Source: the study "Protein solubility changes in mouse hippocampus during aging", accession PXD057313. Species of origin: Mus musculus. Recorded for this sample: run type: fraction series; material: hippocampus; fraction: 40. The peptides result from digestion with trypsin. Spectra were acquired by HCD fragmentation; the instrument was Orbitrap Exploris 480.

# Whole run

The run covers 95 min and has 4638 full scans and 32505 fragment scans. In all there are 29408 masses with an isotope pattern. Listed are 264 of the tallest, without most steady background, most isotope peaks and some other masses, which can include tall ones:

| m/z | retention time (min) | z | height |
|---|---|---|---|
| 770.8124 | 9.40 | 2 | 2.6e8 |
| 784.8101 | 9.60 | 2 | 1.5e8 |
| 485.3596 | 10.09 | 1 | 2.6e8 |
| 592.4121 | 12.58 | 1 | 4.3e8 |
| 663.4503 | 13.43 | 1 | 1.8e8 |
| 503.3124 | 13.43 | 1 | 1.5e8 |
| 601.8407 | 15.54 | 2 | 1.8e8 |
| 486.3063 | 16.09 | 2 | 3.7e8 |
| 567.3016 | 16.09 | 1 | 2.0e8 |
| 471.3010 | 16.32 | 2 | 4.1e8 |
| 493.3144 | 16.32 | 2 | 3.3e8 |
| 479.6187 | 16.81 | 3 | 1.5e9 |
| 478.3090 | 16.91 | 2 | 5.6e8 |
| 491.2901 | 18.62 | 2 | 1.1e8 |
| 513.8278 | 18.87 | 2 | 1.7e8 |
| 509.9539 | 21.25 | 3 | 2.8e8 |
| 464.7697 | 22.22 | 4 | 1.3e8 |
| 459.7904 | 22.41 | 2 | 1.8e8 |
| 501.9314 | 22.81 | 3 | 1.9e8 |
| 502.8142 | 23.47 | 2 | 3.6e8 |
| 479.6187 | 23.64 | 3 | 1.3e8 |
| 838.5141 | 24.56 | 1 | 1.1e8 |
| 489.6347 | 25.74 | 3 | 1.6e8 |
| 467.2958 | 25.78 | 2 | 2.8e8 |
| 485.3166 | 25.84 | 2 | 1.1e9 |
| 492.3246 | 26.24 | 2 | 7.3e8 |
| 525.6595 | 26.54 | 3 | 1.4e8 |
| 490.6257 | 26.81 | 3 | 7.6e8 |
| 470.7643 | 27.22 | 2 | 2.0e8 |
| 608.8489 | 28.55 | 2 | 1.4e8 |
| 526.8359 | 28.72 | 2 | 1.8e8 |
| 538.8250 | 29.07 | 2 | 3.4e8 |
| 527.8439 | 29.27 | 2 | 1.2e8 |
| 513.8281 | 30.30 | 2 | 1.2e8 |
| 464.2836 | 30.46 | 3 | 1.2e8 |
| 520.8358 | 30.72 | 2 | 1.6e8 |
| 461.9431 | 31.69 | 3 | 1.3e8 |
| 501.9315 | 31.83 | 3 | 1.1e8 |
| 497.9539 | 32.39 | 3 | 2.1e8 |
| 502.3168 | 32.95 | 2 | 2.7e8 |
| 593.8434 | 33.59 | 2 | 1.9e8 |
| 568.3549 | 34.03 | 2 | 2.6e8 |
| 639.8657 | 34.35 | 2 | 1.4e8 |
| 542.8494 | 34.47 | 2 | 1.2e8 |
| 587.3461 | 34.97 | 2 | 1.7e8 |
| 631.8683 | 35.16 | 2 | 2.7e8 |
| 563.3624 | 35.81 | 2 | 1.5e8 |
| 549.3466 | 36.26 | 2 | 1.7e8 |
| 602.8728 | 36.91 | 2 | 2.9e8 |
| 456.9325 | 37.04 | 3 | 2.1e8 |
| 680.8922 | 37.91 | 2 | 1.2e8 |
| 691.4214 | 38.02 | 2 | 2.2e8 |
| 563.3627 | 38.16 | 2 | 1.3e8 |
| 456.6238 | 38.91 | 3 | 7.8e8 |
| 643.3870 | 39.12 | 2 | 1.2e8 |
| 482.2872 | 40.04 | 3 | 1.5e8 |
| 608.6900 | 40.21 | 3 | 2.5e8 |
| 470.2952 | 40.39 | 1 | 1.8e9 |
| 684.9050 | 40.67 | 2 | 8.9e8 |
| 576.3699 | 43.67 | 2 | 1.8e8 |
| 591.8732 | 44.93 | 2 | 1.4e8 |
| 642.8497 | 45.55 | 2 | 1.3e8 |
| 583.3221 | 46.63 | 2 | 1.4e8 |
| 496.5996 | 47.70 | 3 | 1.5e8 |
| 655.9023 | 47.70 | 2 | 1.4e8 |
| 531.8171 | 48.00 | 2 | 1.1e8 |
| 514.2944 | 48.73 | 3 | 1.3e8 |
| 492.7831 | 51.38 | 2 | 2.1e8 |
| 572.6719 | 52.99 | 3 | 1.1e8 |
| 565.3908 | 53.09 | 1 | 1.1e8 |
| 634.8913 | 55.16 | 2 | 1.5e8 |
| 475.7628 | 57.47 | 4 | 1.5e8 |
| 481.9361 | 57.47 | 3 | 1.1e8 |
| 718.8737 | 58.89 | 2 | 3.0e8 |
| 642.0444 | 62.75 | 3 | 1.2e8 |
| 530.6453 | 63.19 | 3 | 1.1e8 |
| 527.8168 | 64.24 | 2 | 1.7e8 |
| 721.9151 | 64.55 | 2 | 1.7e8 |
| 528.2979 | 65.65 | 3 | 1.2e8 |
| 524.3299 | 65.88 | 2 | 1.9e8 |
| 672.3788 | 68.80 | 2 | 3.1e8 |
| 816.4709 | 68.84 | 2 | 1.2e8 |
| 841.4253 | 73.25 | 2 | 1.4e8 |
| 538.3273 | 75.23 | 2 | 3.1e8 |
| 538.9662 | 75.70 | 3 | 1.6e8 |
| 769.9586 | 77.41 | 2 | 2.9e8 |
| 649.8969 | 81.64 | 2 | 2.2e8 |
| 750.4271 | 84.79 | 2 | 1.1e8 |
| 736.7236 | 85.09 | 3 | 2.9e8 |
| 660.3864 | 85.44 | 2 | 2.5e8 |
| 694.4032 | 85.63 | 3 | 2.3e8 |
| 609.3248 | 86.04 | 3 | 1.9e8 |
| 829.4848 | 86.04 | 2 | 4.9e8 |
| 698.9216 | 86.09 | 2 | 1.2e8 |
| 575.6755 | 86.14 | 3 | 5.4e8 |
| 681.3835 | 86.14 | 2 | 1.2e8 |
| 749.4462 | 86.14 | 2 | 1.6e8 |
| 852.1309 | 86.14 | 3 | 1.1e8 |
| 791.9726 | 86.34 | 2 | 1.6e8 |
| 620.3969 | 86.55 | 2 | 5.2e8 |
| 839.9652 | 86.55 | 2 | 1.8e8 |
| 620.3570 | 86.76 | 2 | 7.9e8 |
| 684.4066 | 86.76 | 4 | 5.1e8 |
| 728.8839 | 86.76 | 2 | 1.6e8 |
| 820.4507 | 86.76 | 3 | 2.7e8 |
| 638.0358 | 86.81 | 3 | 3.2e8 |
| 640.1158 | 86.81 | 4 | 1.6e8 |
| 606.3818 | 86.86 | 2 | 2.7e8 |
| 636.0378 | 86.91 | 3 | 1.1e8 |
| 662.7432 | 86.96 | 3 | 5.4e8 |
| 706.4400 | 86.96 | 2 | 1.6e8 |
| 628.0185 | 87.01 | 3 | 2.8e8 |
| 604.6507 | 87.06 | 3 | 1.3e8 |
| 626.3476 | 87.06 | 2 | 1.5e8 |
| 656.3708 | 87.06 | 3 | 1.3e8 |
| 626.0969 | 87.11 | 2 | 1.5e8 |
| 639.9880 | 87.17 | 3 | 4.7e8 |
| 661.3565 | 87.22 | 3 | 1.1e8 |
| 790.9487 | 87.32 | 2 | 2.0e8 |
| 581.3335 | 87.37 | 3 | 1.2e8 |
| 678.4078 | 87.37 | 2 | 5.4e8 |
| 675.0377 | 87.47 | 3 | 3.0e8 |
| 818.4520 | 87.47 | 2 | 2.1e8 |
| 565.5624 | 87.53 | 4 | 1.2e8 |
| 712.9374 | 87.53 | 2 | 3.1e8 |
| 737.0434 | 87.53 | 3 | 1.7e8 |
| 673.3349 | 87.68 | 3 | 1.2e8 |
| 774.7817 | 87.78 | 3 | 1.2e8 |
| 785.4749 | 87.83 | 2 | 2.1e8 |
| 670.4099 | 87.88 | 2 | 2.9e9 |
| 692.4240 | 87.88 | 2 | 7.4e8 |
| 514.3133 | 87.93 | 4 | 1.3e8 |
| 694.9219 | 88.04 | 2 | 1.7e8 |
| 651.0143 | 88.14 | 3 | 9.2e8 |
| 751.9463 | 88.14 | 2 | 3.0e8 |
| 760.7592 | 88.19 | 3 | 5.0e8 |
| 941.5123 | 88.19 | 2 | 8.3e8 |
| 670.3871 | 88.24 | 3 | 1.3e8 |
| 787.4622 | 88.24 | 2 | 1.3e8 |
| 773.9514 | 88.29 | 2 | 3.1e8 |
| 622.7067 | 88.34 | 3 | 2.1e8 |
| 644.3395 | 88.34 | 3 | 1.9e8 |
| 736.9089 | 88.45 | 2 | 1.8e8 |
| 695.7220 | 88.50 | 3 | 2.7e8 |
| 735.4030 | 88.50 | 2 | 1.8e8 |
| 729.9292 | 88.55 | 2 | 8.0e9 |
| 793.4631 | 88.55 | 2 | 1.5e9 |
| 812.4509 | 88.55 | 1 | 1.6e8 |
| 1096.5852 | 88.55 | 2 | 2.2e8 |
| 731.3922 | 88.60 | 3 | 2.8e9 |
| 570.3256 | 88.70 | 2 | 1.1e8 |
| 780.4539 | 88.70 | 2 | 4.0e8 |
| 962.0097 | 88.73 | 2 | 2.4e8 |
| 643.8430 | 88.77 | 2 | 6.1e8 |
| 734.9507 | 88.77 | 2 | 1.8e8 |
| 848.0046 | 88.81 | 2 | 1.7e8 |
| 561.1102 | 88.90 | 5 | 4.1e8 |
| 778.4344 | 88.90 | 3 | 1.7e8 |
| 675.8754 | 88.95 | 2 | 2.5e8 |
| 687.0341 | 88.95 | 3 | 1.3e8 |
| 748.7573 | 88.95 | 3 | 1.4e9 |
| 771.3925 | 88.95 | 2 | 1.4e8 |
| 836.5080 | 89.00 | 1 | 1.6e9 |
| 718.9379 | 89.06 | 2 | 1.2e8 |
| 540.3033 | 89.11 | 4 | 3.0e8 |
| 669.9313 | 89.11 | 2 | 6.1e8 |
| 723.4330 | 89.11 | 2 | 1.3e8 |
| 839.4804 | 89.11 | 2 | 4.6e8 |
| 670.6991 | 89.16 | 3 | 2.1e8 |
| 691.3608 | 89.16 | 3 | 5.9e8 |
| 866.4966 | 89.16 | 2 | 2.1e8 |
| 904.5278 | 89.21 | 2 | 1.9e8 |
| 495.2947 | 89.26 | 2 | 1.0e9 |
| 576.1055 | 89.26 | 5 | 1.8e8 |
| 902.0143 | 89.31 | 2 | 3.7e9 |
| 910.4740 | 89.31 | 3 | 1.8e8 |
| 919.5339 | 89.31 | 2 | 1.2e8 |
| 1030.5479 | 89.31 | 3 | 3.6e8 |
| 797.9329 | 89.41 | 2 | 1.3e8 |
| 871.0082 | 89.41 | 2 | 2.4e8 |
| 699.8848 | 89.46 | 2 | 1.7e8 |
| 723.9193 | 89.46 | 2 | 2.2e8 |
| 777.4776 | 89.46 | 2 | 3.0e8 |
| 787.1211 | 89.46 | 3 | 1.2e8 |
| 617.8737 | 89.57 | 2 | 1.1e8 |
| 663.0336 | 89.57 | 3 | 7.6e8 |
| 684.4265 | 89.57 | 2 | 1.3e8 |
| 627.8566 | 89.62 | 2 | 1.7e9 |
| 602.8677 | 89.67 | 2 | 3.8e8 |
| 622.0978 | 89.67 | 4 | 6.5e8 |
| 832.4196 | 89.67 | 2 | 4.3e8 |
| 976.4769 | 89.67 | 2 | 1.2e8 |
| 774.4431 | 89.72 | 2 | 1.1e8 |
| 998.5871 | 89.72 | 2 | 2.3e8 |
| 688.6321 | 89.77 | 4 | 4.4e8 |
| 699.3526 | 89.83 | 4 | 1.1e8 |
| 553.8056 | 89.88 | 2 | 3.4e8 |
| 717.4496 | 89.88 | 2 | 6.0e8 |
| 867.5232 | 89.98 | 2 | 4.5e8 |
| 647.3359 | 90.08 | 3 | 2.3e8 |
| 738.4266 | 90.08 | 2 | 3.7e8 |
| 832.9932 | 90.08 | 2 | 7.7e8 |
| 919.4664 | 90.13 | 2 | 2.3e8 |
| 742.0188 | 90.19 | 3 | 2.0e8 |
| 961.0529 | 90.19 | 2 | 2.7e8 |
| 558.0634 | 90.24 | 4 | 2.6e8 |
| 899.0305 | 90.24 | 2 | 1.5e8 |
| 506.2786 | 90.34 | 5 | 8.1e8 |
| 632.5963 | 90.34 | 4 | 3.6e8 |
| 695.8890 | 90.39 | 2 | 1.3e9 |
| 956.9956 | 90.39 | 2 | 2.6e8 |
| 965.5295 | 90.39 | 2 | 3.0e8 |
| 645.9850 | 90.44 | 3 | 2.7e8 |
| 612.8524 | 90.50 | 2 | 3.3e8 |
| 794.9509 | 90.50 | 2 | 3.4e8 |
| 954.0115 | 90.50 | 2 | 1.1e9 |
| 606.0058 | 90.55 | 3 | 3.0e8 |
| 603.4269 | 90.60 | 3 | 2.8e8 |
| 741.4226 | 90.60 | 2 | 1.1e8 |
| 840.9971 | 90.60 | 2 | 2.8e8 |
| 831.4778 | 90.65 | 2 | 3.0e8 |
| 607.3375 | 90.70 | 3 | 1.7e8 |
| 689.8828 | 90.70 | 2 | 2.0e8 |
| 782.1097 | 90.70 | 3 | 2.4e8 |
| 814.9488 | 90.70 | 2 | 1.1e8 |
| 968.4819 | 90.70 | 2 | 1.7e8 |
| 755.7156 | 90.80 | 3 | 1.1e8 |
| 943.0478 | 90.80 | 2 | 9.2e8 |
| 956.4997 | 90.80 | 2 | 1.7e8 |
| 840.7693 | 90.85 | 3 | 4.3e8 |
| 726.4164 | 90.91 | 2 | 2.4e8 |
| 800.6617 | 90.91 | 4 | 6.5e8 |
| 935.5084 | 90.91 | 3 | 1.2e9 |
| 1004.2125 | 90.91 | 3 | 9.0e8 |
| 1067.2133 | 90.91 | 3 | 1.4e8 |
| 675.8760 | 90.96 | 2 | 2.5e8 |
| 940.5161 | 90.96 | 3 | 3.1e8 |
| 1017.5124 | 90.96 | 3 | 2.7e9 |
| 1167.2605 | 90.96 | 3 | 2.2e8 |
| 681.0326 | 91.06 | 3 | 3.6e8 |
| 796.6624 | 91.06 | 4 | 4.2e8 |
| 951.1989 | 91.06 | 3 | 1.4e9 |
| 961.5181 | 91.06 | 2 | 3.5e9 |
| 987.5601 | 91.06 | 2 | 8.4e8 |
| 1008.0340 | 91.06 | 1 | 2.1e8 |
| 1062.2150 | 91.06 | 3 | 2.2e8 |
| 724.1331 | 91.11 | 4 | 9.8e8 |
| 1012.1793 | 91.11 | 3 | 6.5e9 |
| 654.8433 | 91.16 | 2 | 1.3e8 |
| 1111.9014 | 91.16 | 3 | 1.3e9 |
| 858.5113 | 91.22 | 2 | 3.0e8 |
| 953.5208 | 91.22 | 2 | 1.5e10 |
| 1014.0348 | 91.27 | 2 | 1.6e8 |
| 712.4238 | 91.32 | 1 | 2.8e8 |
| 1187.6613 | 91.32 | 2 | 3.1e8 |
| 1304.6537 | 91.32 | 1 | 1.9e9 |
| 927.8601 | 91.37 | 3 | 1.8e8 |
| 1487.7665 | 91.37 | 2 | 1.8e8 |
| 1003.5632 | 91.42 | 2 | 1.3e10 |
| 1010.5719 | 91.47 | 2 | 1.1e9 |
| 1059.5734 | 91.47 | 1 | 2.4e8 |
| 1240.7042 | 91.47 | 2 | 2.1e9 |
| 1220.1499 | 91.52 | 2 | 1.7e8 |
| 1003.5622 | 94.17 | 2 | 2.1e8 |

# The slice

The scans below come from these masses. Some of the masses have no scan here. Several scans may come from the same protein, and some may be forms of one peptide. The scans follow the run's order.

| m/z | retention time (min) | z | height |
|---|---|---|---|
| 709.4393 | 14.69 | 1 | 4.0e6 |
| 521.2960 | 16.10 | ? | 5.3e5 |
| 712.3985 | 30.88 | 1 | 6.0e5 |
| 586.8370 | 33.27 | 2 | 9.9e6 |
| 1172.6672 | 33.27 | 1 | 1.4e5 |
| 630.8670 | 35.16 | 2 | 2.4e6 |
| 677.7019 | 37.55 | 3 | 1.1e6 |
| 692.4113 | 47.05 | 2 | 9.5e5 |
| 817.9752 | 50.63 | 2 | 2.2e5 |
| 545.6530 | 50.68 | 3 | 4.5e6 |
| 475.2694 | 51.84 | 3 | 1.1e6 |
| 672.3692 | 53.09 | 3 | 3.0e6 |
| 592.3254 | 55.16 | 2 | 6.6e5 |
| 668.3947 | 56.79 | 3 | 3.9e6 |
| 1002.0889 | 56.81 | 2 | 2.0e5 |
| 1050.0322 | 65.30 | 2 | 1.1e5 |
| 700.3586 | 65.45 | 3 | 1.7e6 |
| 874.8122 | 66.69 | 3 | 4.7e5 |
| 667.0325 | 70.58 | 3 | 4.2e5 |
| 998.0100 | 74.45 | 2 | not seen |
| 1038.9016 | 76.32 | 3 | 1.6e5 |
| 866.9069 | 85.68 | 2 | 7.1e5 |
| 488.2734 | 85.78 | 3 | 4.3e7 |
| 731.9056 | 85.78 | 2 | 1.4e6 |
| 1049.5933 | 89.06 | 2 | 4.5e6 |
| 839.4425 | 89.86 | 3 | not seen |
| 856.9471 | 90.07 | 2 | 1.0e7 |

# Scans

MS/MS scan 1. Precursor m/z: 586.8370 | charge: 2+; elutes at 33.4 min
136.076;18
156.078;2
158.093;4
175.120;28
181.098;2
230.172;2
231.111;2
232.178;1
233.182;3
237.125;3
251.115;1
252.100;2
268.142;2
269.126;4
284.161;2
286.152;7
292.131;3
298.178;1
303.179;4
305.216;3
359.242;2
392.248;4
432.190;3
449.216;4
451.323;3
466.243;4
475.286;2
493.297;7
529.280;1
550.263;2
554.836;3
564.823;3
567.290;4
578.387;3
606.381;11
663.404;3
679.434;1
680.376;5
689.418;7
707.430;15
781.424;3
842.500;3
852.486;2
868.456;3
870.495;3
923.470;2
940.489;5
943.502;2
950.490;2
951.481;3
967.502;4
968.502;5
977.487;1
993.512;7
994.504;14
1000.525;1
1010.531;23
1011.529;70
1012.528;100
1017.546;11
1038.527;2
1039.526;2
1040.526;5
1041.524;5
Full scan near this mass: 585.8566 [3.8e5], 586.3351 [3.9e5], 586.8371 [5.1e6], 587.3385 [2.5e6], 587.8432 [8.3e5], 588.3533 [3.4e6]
Peaks accounted for: 175.120 = y1; 303.179 = y2; 466.243 = y3; 567.290 = y4; 680.376 = y5; 781.424 = y6; 392.248 = b1; 493.297 = b2; 606.381 = b3; 707.430 = b4; 870.495 = b5; 158.093 = y1-NH3; 286.152 = y2-NH3; 449.216 = y3-NH3; 550.263 = y4-NH3; 475.286 = b2-H2O; 689.418 = b4-H2O; 852.486 = b5-H2O; 578.387 = a3; 679.434 = a4; 842.500 = a5; 136.076 = imm Y; 305.216 = intact tag
Call: (tmtpro)-STLTYQR, 99%

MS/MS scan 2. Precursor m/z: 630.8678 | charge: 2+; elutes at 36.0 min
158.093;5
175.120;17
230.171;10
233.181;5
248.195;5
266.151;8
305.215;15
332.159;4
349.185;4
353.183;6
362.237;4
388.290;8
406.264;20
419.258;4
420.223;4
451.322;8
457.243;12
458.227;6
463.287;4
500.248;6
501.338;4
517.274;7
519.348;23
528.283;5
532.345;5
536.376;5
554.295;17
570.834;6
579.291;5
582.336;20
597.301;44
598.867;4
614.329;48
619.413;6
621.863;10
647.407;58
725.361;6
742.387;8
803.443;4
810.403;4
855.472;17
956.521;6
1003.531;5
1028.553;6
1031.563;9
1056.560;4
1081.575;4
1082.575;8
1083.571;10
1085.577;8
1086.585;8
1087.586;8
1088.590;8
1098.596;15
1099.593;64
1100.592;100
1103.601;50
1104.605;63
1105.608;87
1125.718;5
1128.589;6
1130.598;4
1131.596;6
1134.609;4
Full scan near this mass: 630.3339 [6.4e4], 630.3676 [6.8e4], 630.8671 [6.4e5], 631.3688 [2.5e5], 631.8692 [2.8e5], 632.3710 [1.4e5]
Peaks accounted for: 175.120 = y1; 349.185 = y3; 420.223 = y4; 517.274 = y5; 614.329 = y6; 742.387 = y7; 855.472 = y8; 406.264 = b1; 519.348 = b2; 647.407 = b3; 158.093 = y1-NH3; 332.159 = y3-NH3; 500.248 = y5-NH3; 597.301 = y6-NH3; 725.361 = y7-NH3; 501.338 = b2-H2O; 619.413 = a3; 621.863 = prec-H2O^2+; 266.151 = int. PPA; 353.183 = int. PPAS; 305.215 = intact tag
Call: (tmtpro)-TLQPPASSR, 99%

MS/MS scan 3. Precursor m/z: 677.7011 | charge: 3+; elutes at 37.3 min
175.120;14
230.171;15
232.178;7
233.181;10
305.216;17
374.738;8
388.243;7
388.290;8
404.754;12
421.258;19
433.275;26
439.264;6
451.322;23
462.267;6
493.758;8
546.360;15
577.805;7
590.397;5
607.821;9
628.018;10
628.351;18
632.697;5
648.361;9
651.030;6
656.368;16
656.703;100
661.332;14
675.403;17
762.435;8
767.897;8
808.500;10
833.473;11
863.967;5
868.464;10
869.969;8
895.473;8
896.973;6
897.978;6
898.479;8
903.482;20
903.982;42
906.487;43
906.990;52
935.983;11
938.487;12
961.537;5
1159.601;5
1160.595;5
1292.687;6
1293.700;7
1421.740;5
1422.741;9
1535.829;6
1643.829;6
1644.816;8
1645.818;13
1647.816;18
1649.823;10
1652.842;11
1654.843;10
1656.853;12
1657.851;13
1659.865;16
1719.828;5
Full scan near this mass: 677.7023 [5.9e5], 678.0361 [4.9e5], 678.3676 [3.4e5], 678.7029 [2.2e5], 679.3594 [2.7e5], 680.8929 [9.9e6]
Peaks accounted for: 451.322 = y1; 808.500 = y4; 404.754 = y4^2+; 462.267 = y5^2+; 433.275 = b1; 546.360 = b2; 675.403 = b3; 762.435 = b4; 833.473 = b5; 961.537 = b6; 590.397 = y2-NH3; 1292.687 = y9-CH4SO; 1421.740 = y10-CH4SO; 1159.601 = b8-CH4SO; 656.368 = prec-CH4SO^3+; 305.216 = intact tag; 1160.595 = b8-CH4SO iso1; 1293.700 = y9-CH4SO iso1
Call: (tmtpro)-QLESAQM(ox)DSNRK(tmtpro), 99%

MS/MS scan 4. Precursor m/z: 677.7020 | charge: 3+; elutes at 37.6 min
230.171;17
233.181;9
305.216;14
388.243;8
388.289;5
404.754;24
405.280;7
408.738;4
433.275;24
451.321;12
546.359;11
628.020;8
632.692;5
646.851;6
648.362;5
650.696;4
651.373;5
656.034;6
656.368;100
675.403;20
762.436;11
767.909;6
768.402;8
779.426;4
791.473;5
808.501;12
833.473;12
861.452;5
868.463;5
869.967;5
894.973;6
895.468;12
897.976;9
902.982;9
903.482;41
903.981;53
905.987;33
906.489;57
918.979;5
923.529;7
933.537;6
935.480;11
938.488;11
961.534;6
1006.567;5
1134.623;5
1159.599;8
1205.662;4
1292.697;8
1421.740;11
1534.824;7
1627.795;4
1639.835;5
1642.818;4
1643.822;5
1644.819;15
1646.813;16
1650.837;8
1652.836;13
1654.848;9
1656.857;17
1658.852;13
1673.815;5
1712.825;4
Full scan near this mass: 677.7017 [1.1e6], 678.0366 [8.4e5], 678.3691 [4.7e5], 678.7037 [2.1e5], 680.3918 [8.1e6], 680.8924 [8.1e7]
The same precursor as scan 3 and at about the same time. Shared peaks include scan 3's b2, b3, b4, b5, b6, y1, y4 and y4^2+.
Peaks accounted for: 451.321 = y1; 808.501 = y4; 404.754 = y4^2+; 923.529 = y5; 433.275 = b1; 546.359 = b2; 675.403 = b3; 762.436 = b4; 833.473 = b5; 961.534 = b6; 791.473 = y4-NH3; 1006.567 = y6-CH4SO; 1134.623 = y7-CH4SO; 1205.662 = y8-CH4SO; 1292.697 = y9-CH4SO; 1421.740 = y10-CH4SO; 1534.824 = y11-CH4SO; 1159.599 = b8-CH4SO; 405.280 = a1; 933.537 = a6; 656.368 = prec-CH4SO^3+; 305.216 = intact tag
Call: (tmtpro)-QLESAQM(ox)DSNRK(tmtpro), 99%

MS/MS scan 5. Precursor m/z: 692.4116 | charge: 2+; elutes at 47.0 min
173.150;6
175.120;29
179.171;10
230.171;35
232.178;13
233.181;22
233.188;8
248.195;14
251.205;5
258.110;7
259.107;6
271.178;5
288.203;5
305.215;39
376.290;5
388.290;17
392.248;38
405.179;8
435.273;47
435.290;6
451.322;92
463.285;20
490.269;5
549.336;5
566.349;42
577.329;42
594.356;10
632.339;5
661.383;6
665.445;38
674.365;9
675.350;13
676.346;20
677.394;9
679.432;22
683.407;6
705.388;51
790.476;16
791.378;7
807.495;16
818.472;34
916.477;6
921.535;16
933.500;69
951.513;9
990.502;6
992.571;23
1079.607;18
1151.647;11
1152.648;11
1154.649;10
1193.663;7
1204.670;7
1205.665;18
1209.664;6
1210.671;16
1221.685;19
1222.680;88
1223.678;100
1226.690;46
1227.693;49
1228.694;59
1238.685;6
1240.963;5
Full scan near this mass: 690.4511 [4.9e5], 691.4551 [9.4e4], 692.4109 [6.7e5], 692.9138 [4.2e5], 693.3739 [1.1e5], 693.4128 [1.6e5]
Peaks accounted for: 451.322 = y1; 566.349 = y2; 679.432 = y3; 807.495 = y4; 921.535 = y5; 992.571 = y6; 392.248 = b1; 463.285 = b2; 577.329 = b3; 705.388 = b4; 818.472 = b5; 933.500 = b6; 916.477 = b6-NH3; 435.290 = a2; 549.336 = a3; 677.394 = a4; 790.476 = a5; 683.407 = prec-H2O^2+; 305.215 = intact tag
Call: (tmtpro)-SANQLDK(tmtpro), 99%

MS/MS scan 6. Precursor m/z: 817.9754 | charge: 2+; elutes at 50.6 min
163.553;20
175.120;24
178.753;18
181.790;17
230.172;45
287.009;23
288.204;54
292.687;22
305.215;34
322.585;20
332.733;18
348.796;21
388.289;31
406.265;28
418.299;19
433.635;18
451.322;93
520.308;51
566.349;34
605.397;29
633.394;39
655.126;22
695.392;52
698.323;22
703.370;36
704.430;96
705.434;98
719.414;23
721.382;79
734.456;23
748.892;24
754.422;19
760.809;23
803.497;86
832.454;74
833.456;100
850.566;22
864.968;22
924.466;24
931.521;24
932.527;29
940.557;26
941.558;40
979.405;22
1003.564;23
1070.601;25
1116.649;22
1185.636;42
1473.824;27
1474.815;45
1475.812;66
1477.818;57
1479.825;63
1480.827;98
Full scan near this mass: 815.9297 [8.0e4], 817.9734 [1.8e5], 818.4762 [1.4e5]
Peaks accounted for: 451.322 = y1; 566.349 = y2; 695.392 = y3; 832.454 = y4; 931.521 = y5; 406.265 = b1; 520.308 = b2; 633.394 = b3; 704.430 = b4; 803.497 = b5; 940.557 = b6; 605.397 = a3; 305.215 = intact tag
Call: (tmtpro)-TNLAVHEDK(tmtpro), 99%

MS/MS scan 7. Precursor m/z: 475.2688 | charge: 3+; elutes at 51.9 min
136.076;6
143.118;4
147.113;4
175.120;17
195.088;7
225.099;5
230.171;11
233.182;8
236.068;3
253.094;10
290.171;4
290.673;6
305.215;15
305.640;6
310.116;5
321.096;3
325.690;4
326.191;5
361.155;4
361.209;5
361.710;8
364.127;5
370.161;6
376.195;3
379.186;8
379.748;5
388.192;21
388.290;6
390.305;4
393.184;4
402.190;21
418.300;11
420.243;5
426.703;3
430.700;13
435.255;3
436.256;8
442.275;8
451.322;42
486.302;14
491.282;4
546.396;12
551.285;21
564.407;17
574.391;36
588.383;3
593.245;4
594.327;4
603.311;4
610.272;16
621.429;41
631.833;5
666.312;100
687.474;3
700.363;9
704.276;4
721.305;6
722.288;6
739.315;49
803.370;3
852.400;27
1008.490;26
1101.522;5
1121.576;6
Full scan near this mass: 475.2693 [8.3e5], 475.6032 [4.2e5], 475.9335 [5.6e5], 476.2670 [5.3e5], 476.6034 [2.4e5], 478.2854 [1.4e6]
Peaks accounted for: 451.322 = y1; 564.407 = y2; 621.429 = y3; 379.748 = y4^2+; 436.256 = b1; 551.285 = b2; 666.312 = b3; 803.370 = b4; 402.190 = b4^2+; 430.700 = b5^2+; 546.396 = y2-H2O; 393.184 = b4-H2O^2+; 310.116 = int. DHG; 305.215 = intact tag
Call: (tmtpro)-MDDHGLK(tmtpro), 99%

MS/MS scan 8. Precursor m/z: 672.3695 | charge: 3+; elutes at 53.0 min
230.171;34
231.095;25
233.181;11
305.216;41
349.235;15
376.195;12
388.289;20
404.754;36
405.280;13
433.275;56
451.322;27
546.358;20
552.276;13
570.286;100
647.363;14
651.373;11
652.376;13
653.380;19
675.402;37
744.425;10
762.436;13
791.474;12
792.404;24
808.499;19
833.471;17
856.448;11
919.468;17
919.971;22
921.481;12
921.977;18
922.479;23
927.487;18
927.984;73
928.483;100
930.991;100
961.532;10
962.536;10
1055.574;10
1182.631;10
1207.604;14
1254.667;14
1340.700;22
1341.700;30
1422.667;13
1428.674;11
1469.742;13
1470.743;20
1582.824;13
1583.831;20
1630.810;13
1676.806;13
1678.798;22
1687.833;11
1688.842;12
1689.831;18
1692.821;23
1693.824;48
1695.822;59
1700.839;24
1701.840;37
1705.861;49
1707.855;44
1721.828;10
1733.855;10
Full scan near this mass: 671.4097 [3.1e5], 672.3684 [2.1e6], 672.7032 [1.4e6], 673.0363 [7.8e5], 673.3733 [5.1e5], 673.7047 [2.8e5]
Against scan 3, this peptide measures about 15.99 Da lighter. Shared peaks include that scan's b2, b3, b4, b5, b6, y1, y4 and y4^2+.
Peaks accounted for: 451.322 = y1; 808.499 = y4; 404.754 = y4^2+; 1182.631 = y7; 1340.700 = y9; 1469.742 = y10; 1582.824 = y11; 433.275 = b1; 546.358 = b2; 675.402 = b3; 762.436 = b4; 833.471 = b5; 961.532 = b6; 1207.604 = b8; 791.474 = y4-NH3; 744.425 = b4-H2O; 405.280 = a1; 305.216 = intact tag; 962.536 = b6 iso1; 1341.700 = y9 iso1; 1470.743 = y10 iso1; 1583.831 = y11 iso1
Call: (tmtpro)-QLESAQMDSNRK(tmtpro), 99%

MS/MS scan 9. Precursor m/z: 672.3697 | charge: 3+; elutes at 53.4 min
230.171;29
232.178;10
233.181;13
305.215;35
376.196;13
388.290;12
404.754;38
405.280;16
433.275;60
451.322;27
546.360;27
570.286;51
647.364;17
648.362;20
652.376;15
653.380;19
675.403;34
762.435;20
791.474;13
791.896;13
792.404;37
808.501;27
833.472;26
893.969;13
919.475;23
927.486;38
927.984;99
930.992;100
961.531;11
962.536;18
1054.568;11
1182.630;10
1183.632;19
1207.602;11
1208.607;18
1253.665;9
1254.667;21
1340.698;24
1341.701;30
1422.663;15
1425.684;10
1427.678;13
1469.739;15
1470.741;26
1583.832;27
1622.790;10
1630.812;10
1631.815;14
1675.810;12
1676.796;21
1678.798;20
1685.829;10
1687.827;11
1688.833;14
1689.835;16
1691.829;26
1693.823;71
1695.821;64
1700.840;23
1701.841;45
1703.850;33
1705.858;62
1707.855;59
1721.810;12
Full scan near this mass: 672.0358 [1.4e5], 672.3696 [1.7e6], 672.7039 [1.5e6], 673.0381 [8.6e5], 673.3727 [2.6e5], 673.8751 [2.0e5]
Same precursor as scan 8 and at about the same time. The peaks in common include scan 8's b6, b8, y1, y4, y4^2+, y7, y9 and y10.
Peaks accounted for: 451.322 = y1; 808.501 = y4; 404.754 = y4^2+; 1054.568 = y6; 1182.630 = y7; 1253.665 = y8; 1340.698 = y9; 1469.739 = y10; 433.275 = b1; 546.360 = b2; 675.403 = b3; 762.435 = b4; 833.472 = b5; 961.531 = b6; 1207.602 = b8; 791.474 = y4-NH3; 405.280 = a1; 305.215 = intact tag; 1341.701 = y9 iso1; 1470.741 = y10 iso1
Call: (tmtpro)-QLESAQMDSNRK(tmtpro), 99%

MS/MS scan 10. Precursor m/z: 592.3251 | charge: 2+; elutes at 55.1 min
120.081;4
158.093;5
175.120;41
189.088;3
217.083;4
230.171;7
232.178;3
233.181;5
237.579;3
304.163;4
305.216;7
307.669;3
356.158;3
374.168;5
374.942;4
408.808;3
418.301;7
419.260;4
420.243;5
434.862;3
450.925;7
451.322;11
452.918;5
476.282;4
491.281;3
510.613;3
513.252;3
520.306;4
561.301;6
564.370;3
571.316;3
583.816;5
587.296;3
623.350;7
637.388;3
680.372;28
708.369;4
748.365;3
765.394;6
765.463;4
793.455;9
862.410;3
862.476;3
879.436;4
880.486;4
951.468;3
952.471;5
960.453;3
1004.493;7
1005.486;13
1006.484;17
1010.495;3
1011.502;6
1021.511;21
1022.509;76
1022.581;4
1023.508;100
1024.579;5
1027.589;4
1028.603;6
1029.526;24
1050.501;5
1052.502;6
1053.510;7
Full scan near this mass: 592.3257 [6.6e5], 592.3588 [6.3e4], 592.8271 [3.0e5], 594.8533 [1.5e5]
Peaks accounted for: 175.120 = y1; 304.163 = y2; 561.301 = y5; 708.369 = y6; 765.394 = y7; 419.260 = b1; 476.282 = b2; 623.350 = b3; 680.372 = b4; 793.455 = b5; 880.486 = b6; 158.093 = y1-NH3; 374.168 = y3-NH3; 748.365 = y7-NH3; 862.476 = b6-H2O; 765.463 = a5; 583.816 = prec-NH3^2+; 120.081 = imm F; 305.216 = intact tag
Call: (tmtpro)-NGFGISER, 99%

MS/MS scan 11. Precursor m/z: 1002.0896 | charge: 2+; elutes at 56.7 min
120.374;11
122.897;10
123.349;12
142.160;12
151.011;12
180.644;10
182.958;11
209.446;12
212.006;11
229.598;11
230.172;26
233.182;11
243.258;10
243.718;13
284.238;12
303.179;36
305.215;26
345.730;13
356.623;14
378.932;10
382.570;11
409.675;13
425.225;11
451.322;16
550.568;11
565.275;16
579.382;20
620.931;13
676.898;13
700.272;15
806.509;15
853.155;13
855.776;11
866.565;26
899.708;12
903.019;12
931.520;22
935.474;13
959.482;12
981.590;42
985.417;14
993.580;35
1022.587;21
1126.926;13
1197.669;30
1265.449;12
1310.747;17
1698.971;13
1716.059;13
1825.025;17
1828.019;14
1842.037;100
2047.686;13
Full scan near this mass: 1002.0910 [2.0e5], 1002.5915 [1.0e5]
Peaks accounted for: 451.322 = y1; 579.382 = y2; 806.509 = y4; 1022.587 = y6; 866.565 = b2; 981.590 = b3; 1197.669 = b5; 1310.747 = b6; 993.580 = prec-NH3^2+; 305.215 = intact tag
Call: (tmtpro)-EK(tmtpro)DSELNQK(tmtpro), 99%

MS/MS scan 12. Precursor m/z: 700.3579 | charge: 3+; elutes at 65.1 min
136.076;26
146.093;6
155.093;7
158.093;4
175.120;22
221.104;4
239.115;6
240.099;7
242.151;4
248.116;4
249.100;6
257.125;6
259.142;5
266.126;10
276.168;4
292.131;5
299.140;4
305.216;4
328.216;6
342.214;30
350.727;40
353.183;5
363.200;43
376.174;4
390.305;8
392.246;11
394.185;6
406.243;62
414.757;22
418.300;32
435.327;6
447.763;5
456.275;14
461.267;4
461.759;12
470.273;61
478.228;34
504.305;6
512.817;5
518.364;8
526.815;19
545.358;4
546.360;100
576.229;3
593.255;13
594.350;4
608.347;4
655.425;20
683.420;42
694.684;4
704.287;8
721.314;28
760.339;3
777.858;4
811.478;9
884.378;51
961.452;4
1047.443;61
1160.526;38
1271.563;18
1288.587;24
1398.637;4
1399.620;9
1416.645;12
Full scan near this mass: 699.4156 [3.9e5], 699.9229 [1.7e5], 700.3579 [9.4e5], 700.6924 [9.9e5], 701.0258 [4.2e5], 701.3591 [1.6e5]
Peaks accounted for: 175.120 = y1; 276.168 = y2; 363.200 = y3; 478.228 = y4; 593.255 = y5; 721.314 = y6; 884.378 = y7; 1047.443 = y8; 1160.526 = y9; 1288.587 = y10; 1416.645 = y11; 418.300 = b1; 546.360 = b2; 683.420 = b3; 342.214 = b3^2+; 811.478 = b4; 406.243 = b4^2+; 470.273 = b5^2+; 526.815 = b6^2+; 608.347 = b7^2+; 158.093 = y1-NH3; 259.142 = y2-NH3; 576.229 = y5-NH3; 704.287 = y6-NH3; 1271.563 = y10-NH3; 1398.637 = y11-H2O; 1399.620 = y11-NH3; 461.267 = b5-H2O^2+; 461.759 = b5-NH3^2+; 390.305 = a1; 518.364 = a2; 655.425 = a3; 694.684 = prec-NH3^3+; 242.151 = int. QL; 257.125 = int. QQ; 266.126 = int. QH; 292.131 = int. YQ; 394.185 = int. QHQ; 136.076 = imm Y; 305.216 = intact tag
Call: (tmtpro)-LQHQQLYYQDDSTR, 99%

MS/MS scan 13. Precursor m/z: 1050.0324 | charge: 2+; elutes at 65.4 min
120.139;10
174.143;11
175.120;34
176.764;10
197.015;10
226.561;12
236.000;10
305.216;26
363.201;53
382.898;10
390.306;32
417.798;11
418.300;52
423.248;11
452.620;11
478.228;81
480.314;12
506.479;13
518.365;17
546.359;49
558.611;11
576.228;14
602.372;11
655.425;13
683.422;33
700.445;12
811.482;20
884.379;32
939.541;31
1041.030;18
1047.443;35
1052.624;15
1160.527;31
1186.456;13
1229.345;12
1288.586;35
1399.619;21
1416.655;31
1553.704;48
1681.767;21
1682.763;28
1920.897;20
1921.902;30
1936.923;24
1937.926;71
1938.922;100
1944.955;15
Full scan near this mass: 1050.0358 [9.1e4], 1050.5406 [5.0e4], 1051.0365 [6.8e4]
Same neutral mass as scan 12, in a different charge state and at about the same time. Shared peaks include scan 12's y1, y3, y4, y7, y8, y9, y10 and y11.
Peaks accounted for: 175.120 = y1; 363.201 = y3; 478.228 = y4; 884.379 = y7; 1047.443 = y8; 1160.527 = y9; 1288.586 = y10; 1416.655 = y11; 1553.704 = y12; 1681.767 = y13; 418.300 = b1; 546.359 = b2; 683.422 = b3; 811.482 = b4; 939.541 = b5; 1052.624 = b6; 576.228 = y5-NH3; 1399.619 = y11-NH3; 390.306 = a1; 518.365 = a2; 655.425 = a3; 1041.030 = prec-H2O^2+; 305.216 = intact tag; 1682.763 = y13 iso1
Call: (tmtpro)-LQHQQLYYQDDSTR, 99%

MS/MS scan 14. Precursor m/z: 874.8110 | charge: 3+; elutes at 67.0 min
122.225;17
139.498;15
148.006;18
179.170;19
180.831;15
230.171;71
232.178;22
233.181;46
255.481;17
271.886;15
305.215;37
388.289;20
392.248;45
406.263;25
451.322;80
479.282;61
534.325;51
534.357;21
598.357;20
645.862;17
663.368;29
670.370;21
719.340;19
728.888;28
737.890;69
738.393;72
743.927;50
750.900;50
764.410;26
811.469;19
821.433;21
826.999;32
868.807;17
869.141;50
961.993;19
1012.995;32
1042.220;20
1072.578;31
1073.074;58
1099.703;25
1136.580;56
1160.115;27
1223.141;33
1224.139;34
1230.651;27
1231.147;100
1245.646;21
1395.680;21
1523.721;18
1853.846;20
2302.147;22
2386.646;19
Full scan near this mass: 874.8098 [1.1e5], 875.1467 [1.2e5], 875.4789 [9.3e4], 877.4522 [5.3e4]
Peaks accounted for: 451.322 = y1; 1099.703 = y4; 743.927 = y8^2+; 1072.578 = y15^2+; 392.248 = b1; 479.282 = b2; 663.368 = b4; 764.410 = b5; 821.433 = b6; 1136.580 = b9; 1523.721 = b13; 868.807 = prec-H2O^3+; 869.141 = prec-NH3^3+; 305.215 = intact tag; 1073.074 = y15^2+ iso1
Call: (tmtpro)-SSPSTGSLDSGNESK(tmtpro)EK(tmtpro), 99%

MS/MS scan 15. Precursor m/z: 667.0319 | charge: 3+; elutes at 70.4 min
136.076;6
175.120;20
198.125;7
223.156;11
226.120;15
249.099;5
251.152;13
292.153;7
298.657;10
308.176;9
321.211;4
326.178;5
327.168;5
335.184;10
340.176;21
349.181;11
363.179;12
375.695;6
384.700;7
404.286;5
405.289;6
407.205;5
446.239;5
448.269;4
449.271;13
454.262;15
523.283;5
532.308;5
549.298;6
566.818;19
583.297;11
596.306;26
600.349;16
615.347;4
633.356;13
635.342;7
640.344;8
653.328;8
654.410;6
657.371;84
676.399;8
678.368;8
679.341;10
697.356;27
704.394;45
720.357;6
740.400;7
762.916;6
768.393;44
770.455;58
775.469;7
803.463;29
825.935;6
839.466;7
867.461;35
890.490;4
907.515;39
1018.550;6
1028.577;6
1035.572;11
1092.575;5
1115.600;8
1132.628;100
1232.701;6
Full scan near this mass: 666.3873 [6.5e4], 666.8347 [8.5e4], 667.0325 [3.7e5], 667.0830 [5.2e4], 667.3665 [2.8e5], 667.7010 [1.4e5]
Peaks accounted for: 175.120 = y1; 600.349 = y5; 657.371 = y6; 770.455 = y7; 907.515 = y8; 454.262 = y8^2+; 1035.572 = y9; 1132.628 = y10; 566.818 = y10^2+; 449.271 = b2; 596.306 = b3; 697.356 = b4; 768.393 = b5; 867.461 = b6; 1092.575 = b8; 640.344 = y6-NH3; 890.490 = y8-NH3; 1018.550 = y9-NH3; 1115.600 = y10-NH3; 532.308 = b3-CH4SO; 633.356 = b4-CH4SO; 679.341 = b4-H2O; 704.394 = b5-CH4SO; 803.463 = b6-CH4SO; 1028.577 = b8-CH4SO; 740.400 = a5; 839.466 = a6; 198.125 = int. PQ-CO; 223.156 = int. HL-CO; 226.120 = int. PQ; 251.152 = int. HL; 363.179 = int. PQH
Call: (tmtpro)-SGM(ox)TAVPQHLGPSLQR, 99%

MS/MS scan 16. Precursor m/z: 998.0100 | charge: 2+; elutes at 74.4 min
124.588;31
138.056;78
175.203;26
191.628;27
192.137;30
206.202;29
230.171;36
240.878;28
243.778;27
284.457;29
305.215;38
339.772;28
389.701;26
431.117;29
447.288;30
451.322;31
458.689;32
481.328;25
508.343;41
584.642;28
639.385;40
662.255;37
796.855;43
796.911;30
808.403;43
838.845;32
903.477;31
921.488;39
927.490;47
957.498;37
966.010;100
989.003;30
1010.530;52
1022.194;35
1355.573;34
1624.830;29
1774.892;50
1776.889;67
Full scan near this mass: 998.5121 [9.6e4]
Peaks accounted for: 451.322 = y1; 508.343 = y2; 639.385 = y3; 927.490 = y6; 808.403 = b5; 921.488 = b6; 1010.530 = y7-CH4SO; 903.477 = b6-H2O; 966.010 = prec-CH4SO^2+; 989.003 = prec-H2O^2+; 305.215 = intact tag
Call: (tmtpro)-SEGETIM(ox)SSNMGK(tmtpro), 99%

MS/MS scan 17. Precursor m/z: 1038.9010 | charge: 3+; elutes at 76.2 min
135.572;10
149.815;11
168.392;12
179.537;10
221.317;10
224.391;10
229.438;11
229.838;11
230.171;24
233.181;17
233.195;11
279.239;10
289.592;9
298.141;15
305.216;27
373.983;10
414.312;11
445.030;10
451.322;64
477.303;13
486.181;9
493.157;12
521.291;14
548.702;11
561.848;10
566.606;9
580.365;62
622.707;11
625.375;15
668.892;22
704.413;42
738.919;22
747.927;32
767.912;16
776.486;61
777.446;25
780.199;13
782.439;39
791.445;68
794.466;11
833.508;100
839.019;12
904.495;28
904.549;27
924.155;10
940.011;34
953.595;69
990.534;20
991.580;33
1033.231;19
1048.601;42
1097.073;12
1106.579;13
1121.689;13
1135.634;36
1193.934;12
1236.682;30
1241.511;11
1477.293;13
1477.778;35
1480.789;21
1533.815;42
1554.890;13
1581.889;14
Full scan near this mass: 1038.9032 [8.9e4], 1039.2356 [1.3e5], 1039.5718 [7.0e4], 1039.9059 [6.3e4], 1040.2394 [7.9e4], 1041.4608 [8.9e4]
Peaks accounted for: 451.322 = y1; 580.365 = y2; 776.486 = y4; 833.508 = y5; 904.549 = y6; 991.580 = y7; 1048.601 = y8; 1135.634 = y9; 1236.682 = y10; 1533.815 = y13; 521.291 = b2; 953.595 = b3; 477.303 = b3^2+; 1121.689 = b5; 625.375 = b6^2+; 668.892 = b7^2+; 704.413 = b8^2+; 747.927 = b9^2+; 1581.889 = b10; 791.445 = b10^2+; 904.495 = b12^2+; 940.011 = b13^2+; 990.534 = b14^2+; 738.919 = b9-H2O^2+; 782.439 = b10-H2O^2+; 1097.073 = b17-H2O^2+; 1033.231 = prec-NH3^3+; 298.141 = int. PEA; 305.216 = intact tag
Call: (tmtpro)-SEK(tmtpro)PAQSASSPEATSGSAGPVEK(tmtpro), 99%

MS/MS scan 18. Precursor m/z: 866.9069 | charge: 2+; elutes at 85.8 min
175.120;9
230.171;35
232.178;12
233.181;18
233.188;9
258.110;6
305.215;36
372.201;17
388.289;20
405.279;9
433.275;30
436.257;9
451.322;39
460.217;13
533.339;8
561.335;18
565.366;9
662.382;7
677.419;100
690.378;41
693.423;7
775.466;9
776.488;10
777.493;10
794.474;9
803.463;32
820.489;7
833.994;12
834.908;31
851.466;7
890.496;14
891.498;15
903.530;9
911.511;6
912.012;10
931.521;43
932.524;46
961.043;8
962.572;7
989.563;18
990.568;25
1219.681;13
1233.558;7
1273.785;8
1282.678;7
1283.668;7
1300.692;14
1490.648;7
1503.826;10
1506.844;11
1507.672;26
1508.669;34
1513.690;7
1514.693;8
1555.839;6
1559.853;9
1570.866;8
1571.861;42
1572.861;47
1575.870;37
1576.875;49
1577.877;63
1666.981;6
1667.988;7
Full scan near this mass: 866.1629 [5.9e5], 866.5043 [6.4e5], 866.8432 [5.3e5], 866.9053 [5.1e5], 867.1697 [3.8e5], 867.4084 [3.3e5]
Peaks accounted for: 175.120 = y1; 436.257 = b1; 851.466 = b5; 372.201 = y3-CH4SO; 1233.558 = y11-CH4SO; 834.908 = prec-CH4SO^2+; 305.215 = intact tag
Call: (tmtpro)-MTISNMEADM(ox)NR, 50% / (tmtpro)-MTISNM(ox)EADMNR, 35%
Localization is not certain.

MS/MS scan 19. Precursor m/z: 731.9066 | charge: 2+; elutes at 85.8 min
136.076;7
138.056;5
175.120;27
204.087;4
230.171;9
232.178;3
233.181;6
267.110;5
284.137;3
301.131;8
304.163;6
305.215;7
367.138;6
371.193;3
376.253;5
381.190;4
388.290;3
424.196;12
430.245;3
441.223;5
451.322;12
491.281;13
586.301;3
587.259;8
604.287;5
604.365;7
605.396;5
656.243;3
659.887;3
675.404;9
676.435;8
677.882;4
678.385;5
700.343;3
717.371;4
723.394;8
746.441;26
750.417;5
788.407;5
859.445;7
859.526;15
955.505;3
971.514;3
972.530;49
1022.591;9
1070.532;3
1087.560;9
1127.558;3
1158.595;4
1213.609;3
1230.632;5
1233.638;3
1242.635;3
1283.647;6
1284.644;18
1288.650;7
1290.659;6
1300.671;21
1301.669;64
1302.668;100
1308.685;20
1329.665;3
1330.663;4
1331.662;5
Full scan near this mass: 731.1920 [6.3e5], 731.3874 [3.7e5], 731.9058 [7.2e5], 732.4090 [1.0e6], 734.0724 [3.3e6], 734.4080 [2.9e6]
Peaks accounted for: 175.120 = y1; 304.163 = y2; 441.223 = y3; 604.287 = y4; 717.371 = y5; 788.407 = y6; 859.445 = y7; 972.530 = y8; 1087.560 = y9; 376.253 = b1; 491.281 = b2; 604.365 = b3; 675.404 = b4; 746.441 = b5; 859.526 = b6; 1022.591 = b7; 424.196 = y3-NH3; 587.259 = y4-NH3; 700.343 = y5-NH3; 955.505 = y8-NH3; 1070.532 = y9-NH3; 723.394 = prec-NH3^2+; 371.193 = int. DLAA; 136.076 = imm Y; 305.215 = intact tag
Call: (tmtpro)-ADLAAIYHER, 99%

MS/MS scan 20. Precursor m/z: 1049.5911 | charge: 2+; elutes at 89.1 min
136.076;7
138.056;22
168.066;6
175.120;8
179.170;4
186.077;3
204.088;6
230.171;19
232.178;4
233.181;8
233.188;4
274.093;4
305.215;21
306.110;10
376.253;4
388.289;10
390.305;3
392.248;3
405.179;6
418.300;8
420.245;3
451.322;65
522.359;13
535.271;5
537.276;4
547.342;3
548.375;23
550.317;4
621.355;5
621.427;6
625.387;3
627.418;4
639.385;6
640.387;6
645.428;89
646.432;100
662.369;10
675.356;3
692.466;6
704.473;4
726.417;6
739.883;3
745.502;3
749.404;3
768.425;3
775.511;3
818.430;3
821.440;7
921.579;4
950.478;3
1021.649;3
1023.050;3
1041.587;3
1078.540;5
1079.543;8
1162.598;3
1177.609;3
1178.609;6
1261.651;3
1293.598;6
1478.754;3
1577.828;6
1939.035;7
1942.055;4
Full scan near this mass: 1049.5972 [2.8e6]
Peaks accounted for: 451.322 = y1; 522.359 = y2; 621.427 = y3; 692.466 = y4; 921.579 = y6; 418.300 = b1; 547.342 = b2; 662.369 = b3; 749.404 = b4; 950.478 = b6; 1078.540 = b7; 1177.609 = b8; 818.430 = b5-H2O; 390.305 = a1; 305.215 = intact tag
Call: (tmtpro)-LEDSSNQVTQAVAK(tmtpro), 99%

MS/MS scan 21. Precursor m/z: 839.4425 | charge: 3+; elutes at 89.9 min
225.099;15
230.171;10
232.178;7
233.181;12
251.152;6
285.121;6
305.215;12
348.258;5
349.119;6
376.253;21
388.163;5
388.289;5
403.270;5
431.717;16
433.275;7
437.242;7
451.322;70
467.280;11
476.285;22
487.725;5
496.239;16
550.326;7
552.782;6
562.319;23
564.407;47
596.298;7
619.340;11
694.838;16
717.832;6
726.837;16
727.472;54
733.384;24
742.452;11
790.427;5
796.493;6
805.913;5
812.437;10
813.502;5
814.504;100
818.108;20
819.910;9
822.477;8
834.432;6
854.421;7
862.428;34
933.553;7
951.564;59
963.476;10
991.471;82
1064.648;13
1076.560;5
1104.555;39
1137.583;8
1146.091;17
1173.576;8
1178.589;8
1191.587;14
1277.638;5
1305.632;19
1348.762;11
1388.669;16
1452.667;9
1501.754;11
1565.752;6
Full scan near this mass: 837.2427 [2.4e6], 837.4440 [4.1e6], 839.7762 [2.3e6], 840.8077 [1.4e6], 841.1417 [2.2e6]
Peaks accounted for: 451.322 = y1; 564.407 = y2; 727.472 = y3; 814.504 = y4; 951.564 = y5; 476.285 = y5^2+; 1064.648 = y6; 376.253 = b1; 433.275 = b2; 562.319 = b3; 619.340 = b4; 733.384 = b5; 862.428 = b6; 991.471 = b7; 1104.555 = b8; 1191.587 = b9; 1305.632 = b10; 1452.667 = b11; 1565.752 = b12; 796.493 = y4-H2O; 933.553 = y5-H2O; 467.280 = y5-H2O^2+; 1348.762 = y9-CH4SO; 1173.576 = b9-H2O; 1388.669 = b11-CH4SO; 1501.754 = b12-CH4SO; 348.258 = a1; 834.432 = a6; 963.476 = a7; 1076.560 = a8; 1277.638 = a10; 818.108 = prec-CH4SO^3+; 225.099 = int. HS; 251.152 = int. IH; 349.119 = int. SNM(ox); 388.163 = int. HSY; 305.215 = intact tag
Call: (tmtpro)-AGEGNEEISNM(ox)IHSYIK(tmtpro), 99%

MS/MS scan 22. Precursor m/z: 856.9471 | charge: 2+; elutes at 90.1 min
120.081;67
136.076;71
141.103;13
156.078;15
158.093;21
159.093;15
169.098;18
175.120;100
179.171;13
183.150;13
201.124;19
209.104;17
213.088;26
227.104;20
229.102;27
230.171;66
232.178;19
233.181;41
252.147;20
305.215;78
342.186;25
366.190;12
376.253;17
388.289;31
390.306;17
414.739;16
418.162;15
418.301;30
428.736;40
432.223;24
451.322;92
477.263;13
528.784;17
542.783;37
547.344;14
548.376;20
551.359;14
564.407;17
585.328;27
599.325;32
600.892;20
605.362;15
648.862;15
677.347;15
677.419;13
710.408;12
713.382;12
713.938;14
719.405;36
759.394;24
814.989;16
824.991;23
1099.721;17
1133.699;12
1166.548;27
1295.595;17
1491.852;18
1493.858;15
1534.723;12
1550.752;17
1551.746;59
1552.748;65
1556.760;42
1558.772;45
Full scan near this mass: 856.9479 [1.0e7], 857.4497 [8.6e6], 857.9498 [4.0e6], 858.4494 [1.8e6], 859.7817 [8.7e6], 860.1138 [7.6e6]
Peaks accounted for: 175.120 = y1; 432.223 = y4; 1166.548 = y12; 1295.595 = y13; 418.301 = b1; 547.344 = b2; 158.093 = y1-NH3; 390.306 = a1; 120.081 = imm F; 305.215 = intact tag
Call: (tmtpro)-LEGSFLGGSEAGER, 90%

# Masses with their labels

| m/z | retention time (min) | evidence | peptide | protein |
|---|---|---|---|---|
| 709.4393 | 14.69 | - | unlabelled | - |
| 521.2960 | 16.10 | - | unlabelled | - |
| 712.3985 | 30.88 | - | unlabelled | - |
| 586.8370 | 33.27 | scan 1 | (tmtpro)-STLTYQR | Pkp4 |
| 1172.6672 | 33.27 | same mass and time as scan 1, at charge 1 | (tmtpro)-STLTYQR | Pkp4 |
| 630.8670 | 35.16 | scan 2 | (tmtpro)-TLQPPASSR | Vgf |
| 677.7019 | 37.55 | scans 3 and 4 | (tmtpro)-QLESAQM(ox)DSNRK(tmtpro) | Kif5c |
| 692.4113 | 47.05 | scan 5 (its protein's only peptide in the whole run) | (tmtpro)-SANQLDK(tmtpro) | Mtss2 (rests on one peptide) |
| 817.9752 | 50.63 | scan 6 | (tmtpro)-TNLAVHEDK(tmtpro) | Kif5c |
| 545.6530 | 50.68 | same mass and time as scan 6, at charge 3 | (tmtpro)-TNLAVHEDK(tmtpro) | Kif5c |
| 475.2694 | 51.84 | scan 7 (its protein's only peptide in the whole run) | (tmtpro)-MDDHGLK(tmtpro) | Zc3hav1 (rests on one peptide) |
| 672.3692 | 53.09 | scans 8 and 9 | (tmtpro)-QLESAQMDSNRK(tmtpro) | Kif5c |
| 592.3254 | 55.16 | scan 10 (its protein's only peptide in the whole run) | (tmtpro)-NGFGISER | Jph1 (rests on one peptide) |
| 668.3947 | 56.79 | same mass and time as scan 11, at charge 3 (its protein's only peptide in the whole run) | (tmtpro)-EK(tmtpro)DSELNQK(tmtpro) | Smc1a (rests on one peptide) |
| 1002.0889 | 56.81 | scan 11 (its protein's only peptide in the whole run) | (tmtpro)-EK(tmtpro)DSELNQK(tmtpro) | Smc1a (rests on one peptide) |
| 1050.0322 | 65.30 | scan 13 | (tmtpro)-LQHQQLYYQDDSTR | Pkp4 |
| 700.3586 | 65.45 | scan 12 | (tmtpro)-LQHQQLYYQDDSTR | Pkp4 |
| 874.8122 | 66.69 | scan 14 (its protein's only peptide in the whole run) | (tmtpro)-SSPSTGSLDSGNESK(tmtpro)EK(tmtpro) | Acap2 (rests on one peptide) |
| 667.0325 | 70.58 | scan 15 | (tmtpro)-SGM(ox)TAVPQHLGPSLQR | Pkp4 |
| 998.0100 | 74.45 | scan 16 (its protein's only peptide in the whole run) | (tmtpro)-SEGETIM(ox)SSNMGK(tmtpro) | Arcn1 (rests on one peptide) |
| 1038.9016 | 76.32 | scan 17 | (tmtpro)-SEK(tmtpro)PAQSASSPEATSGSAGPVEK(tmtpro) | Nsd3 |
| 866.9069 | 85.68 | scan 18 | (tmtpro)-MTISNMEADM(ox)NR (site uncertain) | Kif21a |
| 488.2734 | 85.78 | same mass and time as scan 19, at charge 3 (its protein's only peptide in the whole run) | (tmtpro)-ADLAAIYHER | Enpp6 (rests on one peptide) |
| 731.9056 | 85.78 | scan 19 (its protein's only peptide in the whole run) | (tmtpro)-ADLAAIYHER | Enpp6 (rests on one peptide) |
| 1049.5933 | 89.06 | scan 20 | (tmtpro)-LEDSSNQVTQAVAK(tmtpro) | Utrn |
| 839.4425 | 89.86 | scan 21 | (tmtpro)-AGEGNEEISNM(ox)IHSYIK(tmtpro) | Kif21a |
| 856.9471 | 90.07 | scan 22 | (tmtpro)-LEGSFLGGSEAGER | Vgf |

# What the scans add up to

- Scans 1, 12, 13 and 15: 3 peptides of Plakophilin-4 (Pkp4, Q68FH0). These scans cover residues 340-355, 460-466 and 1108-1121 of its 1190 residues.
- Scans 2 and 22: 2 peptides of Neurosecretory protein VGF (Vgf, Q0VGU4). These scans cover residues 285-298 and 556-564 of its 617 residues.
- Scans 3, 4, 6, 8 and 9: 2 peptides of Kinesin heavy chain isoform 5C (Kif5c, P28738). These scans cover residues 152-160 and 606-617 of its 956 residues.
- Scans 18 and 21: 2 peptides of Kinesin-like protein KIF21A (Kif21a, Q9QXL2). These scans cover residues 468-484 and 940-951 of its 1672 residues.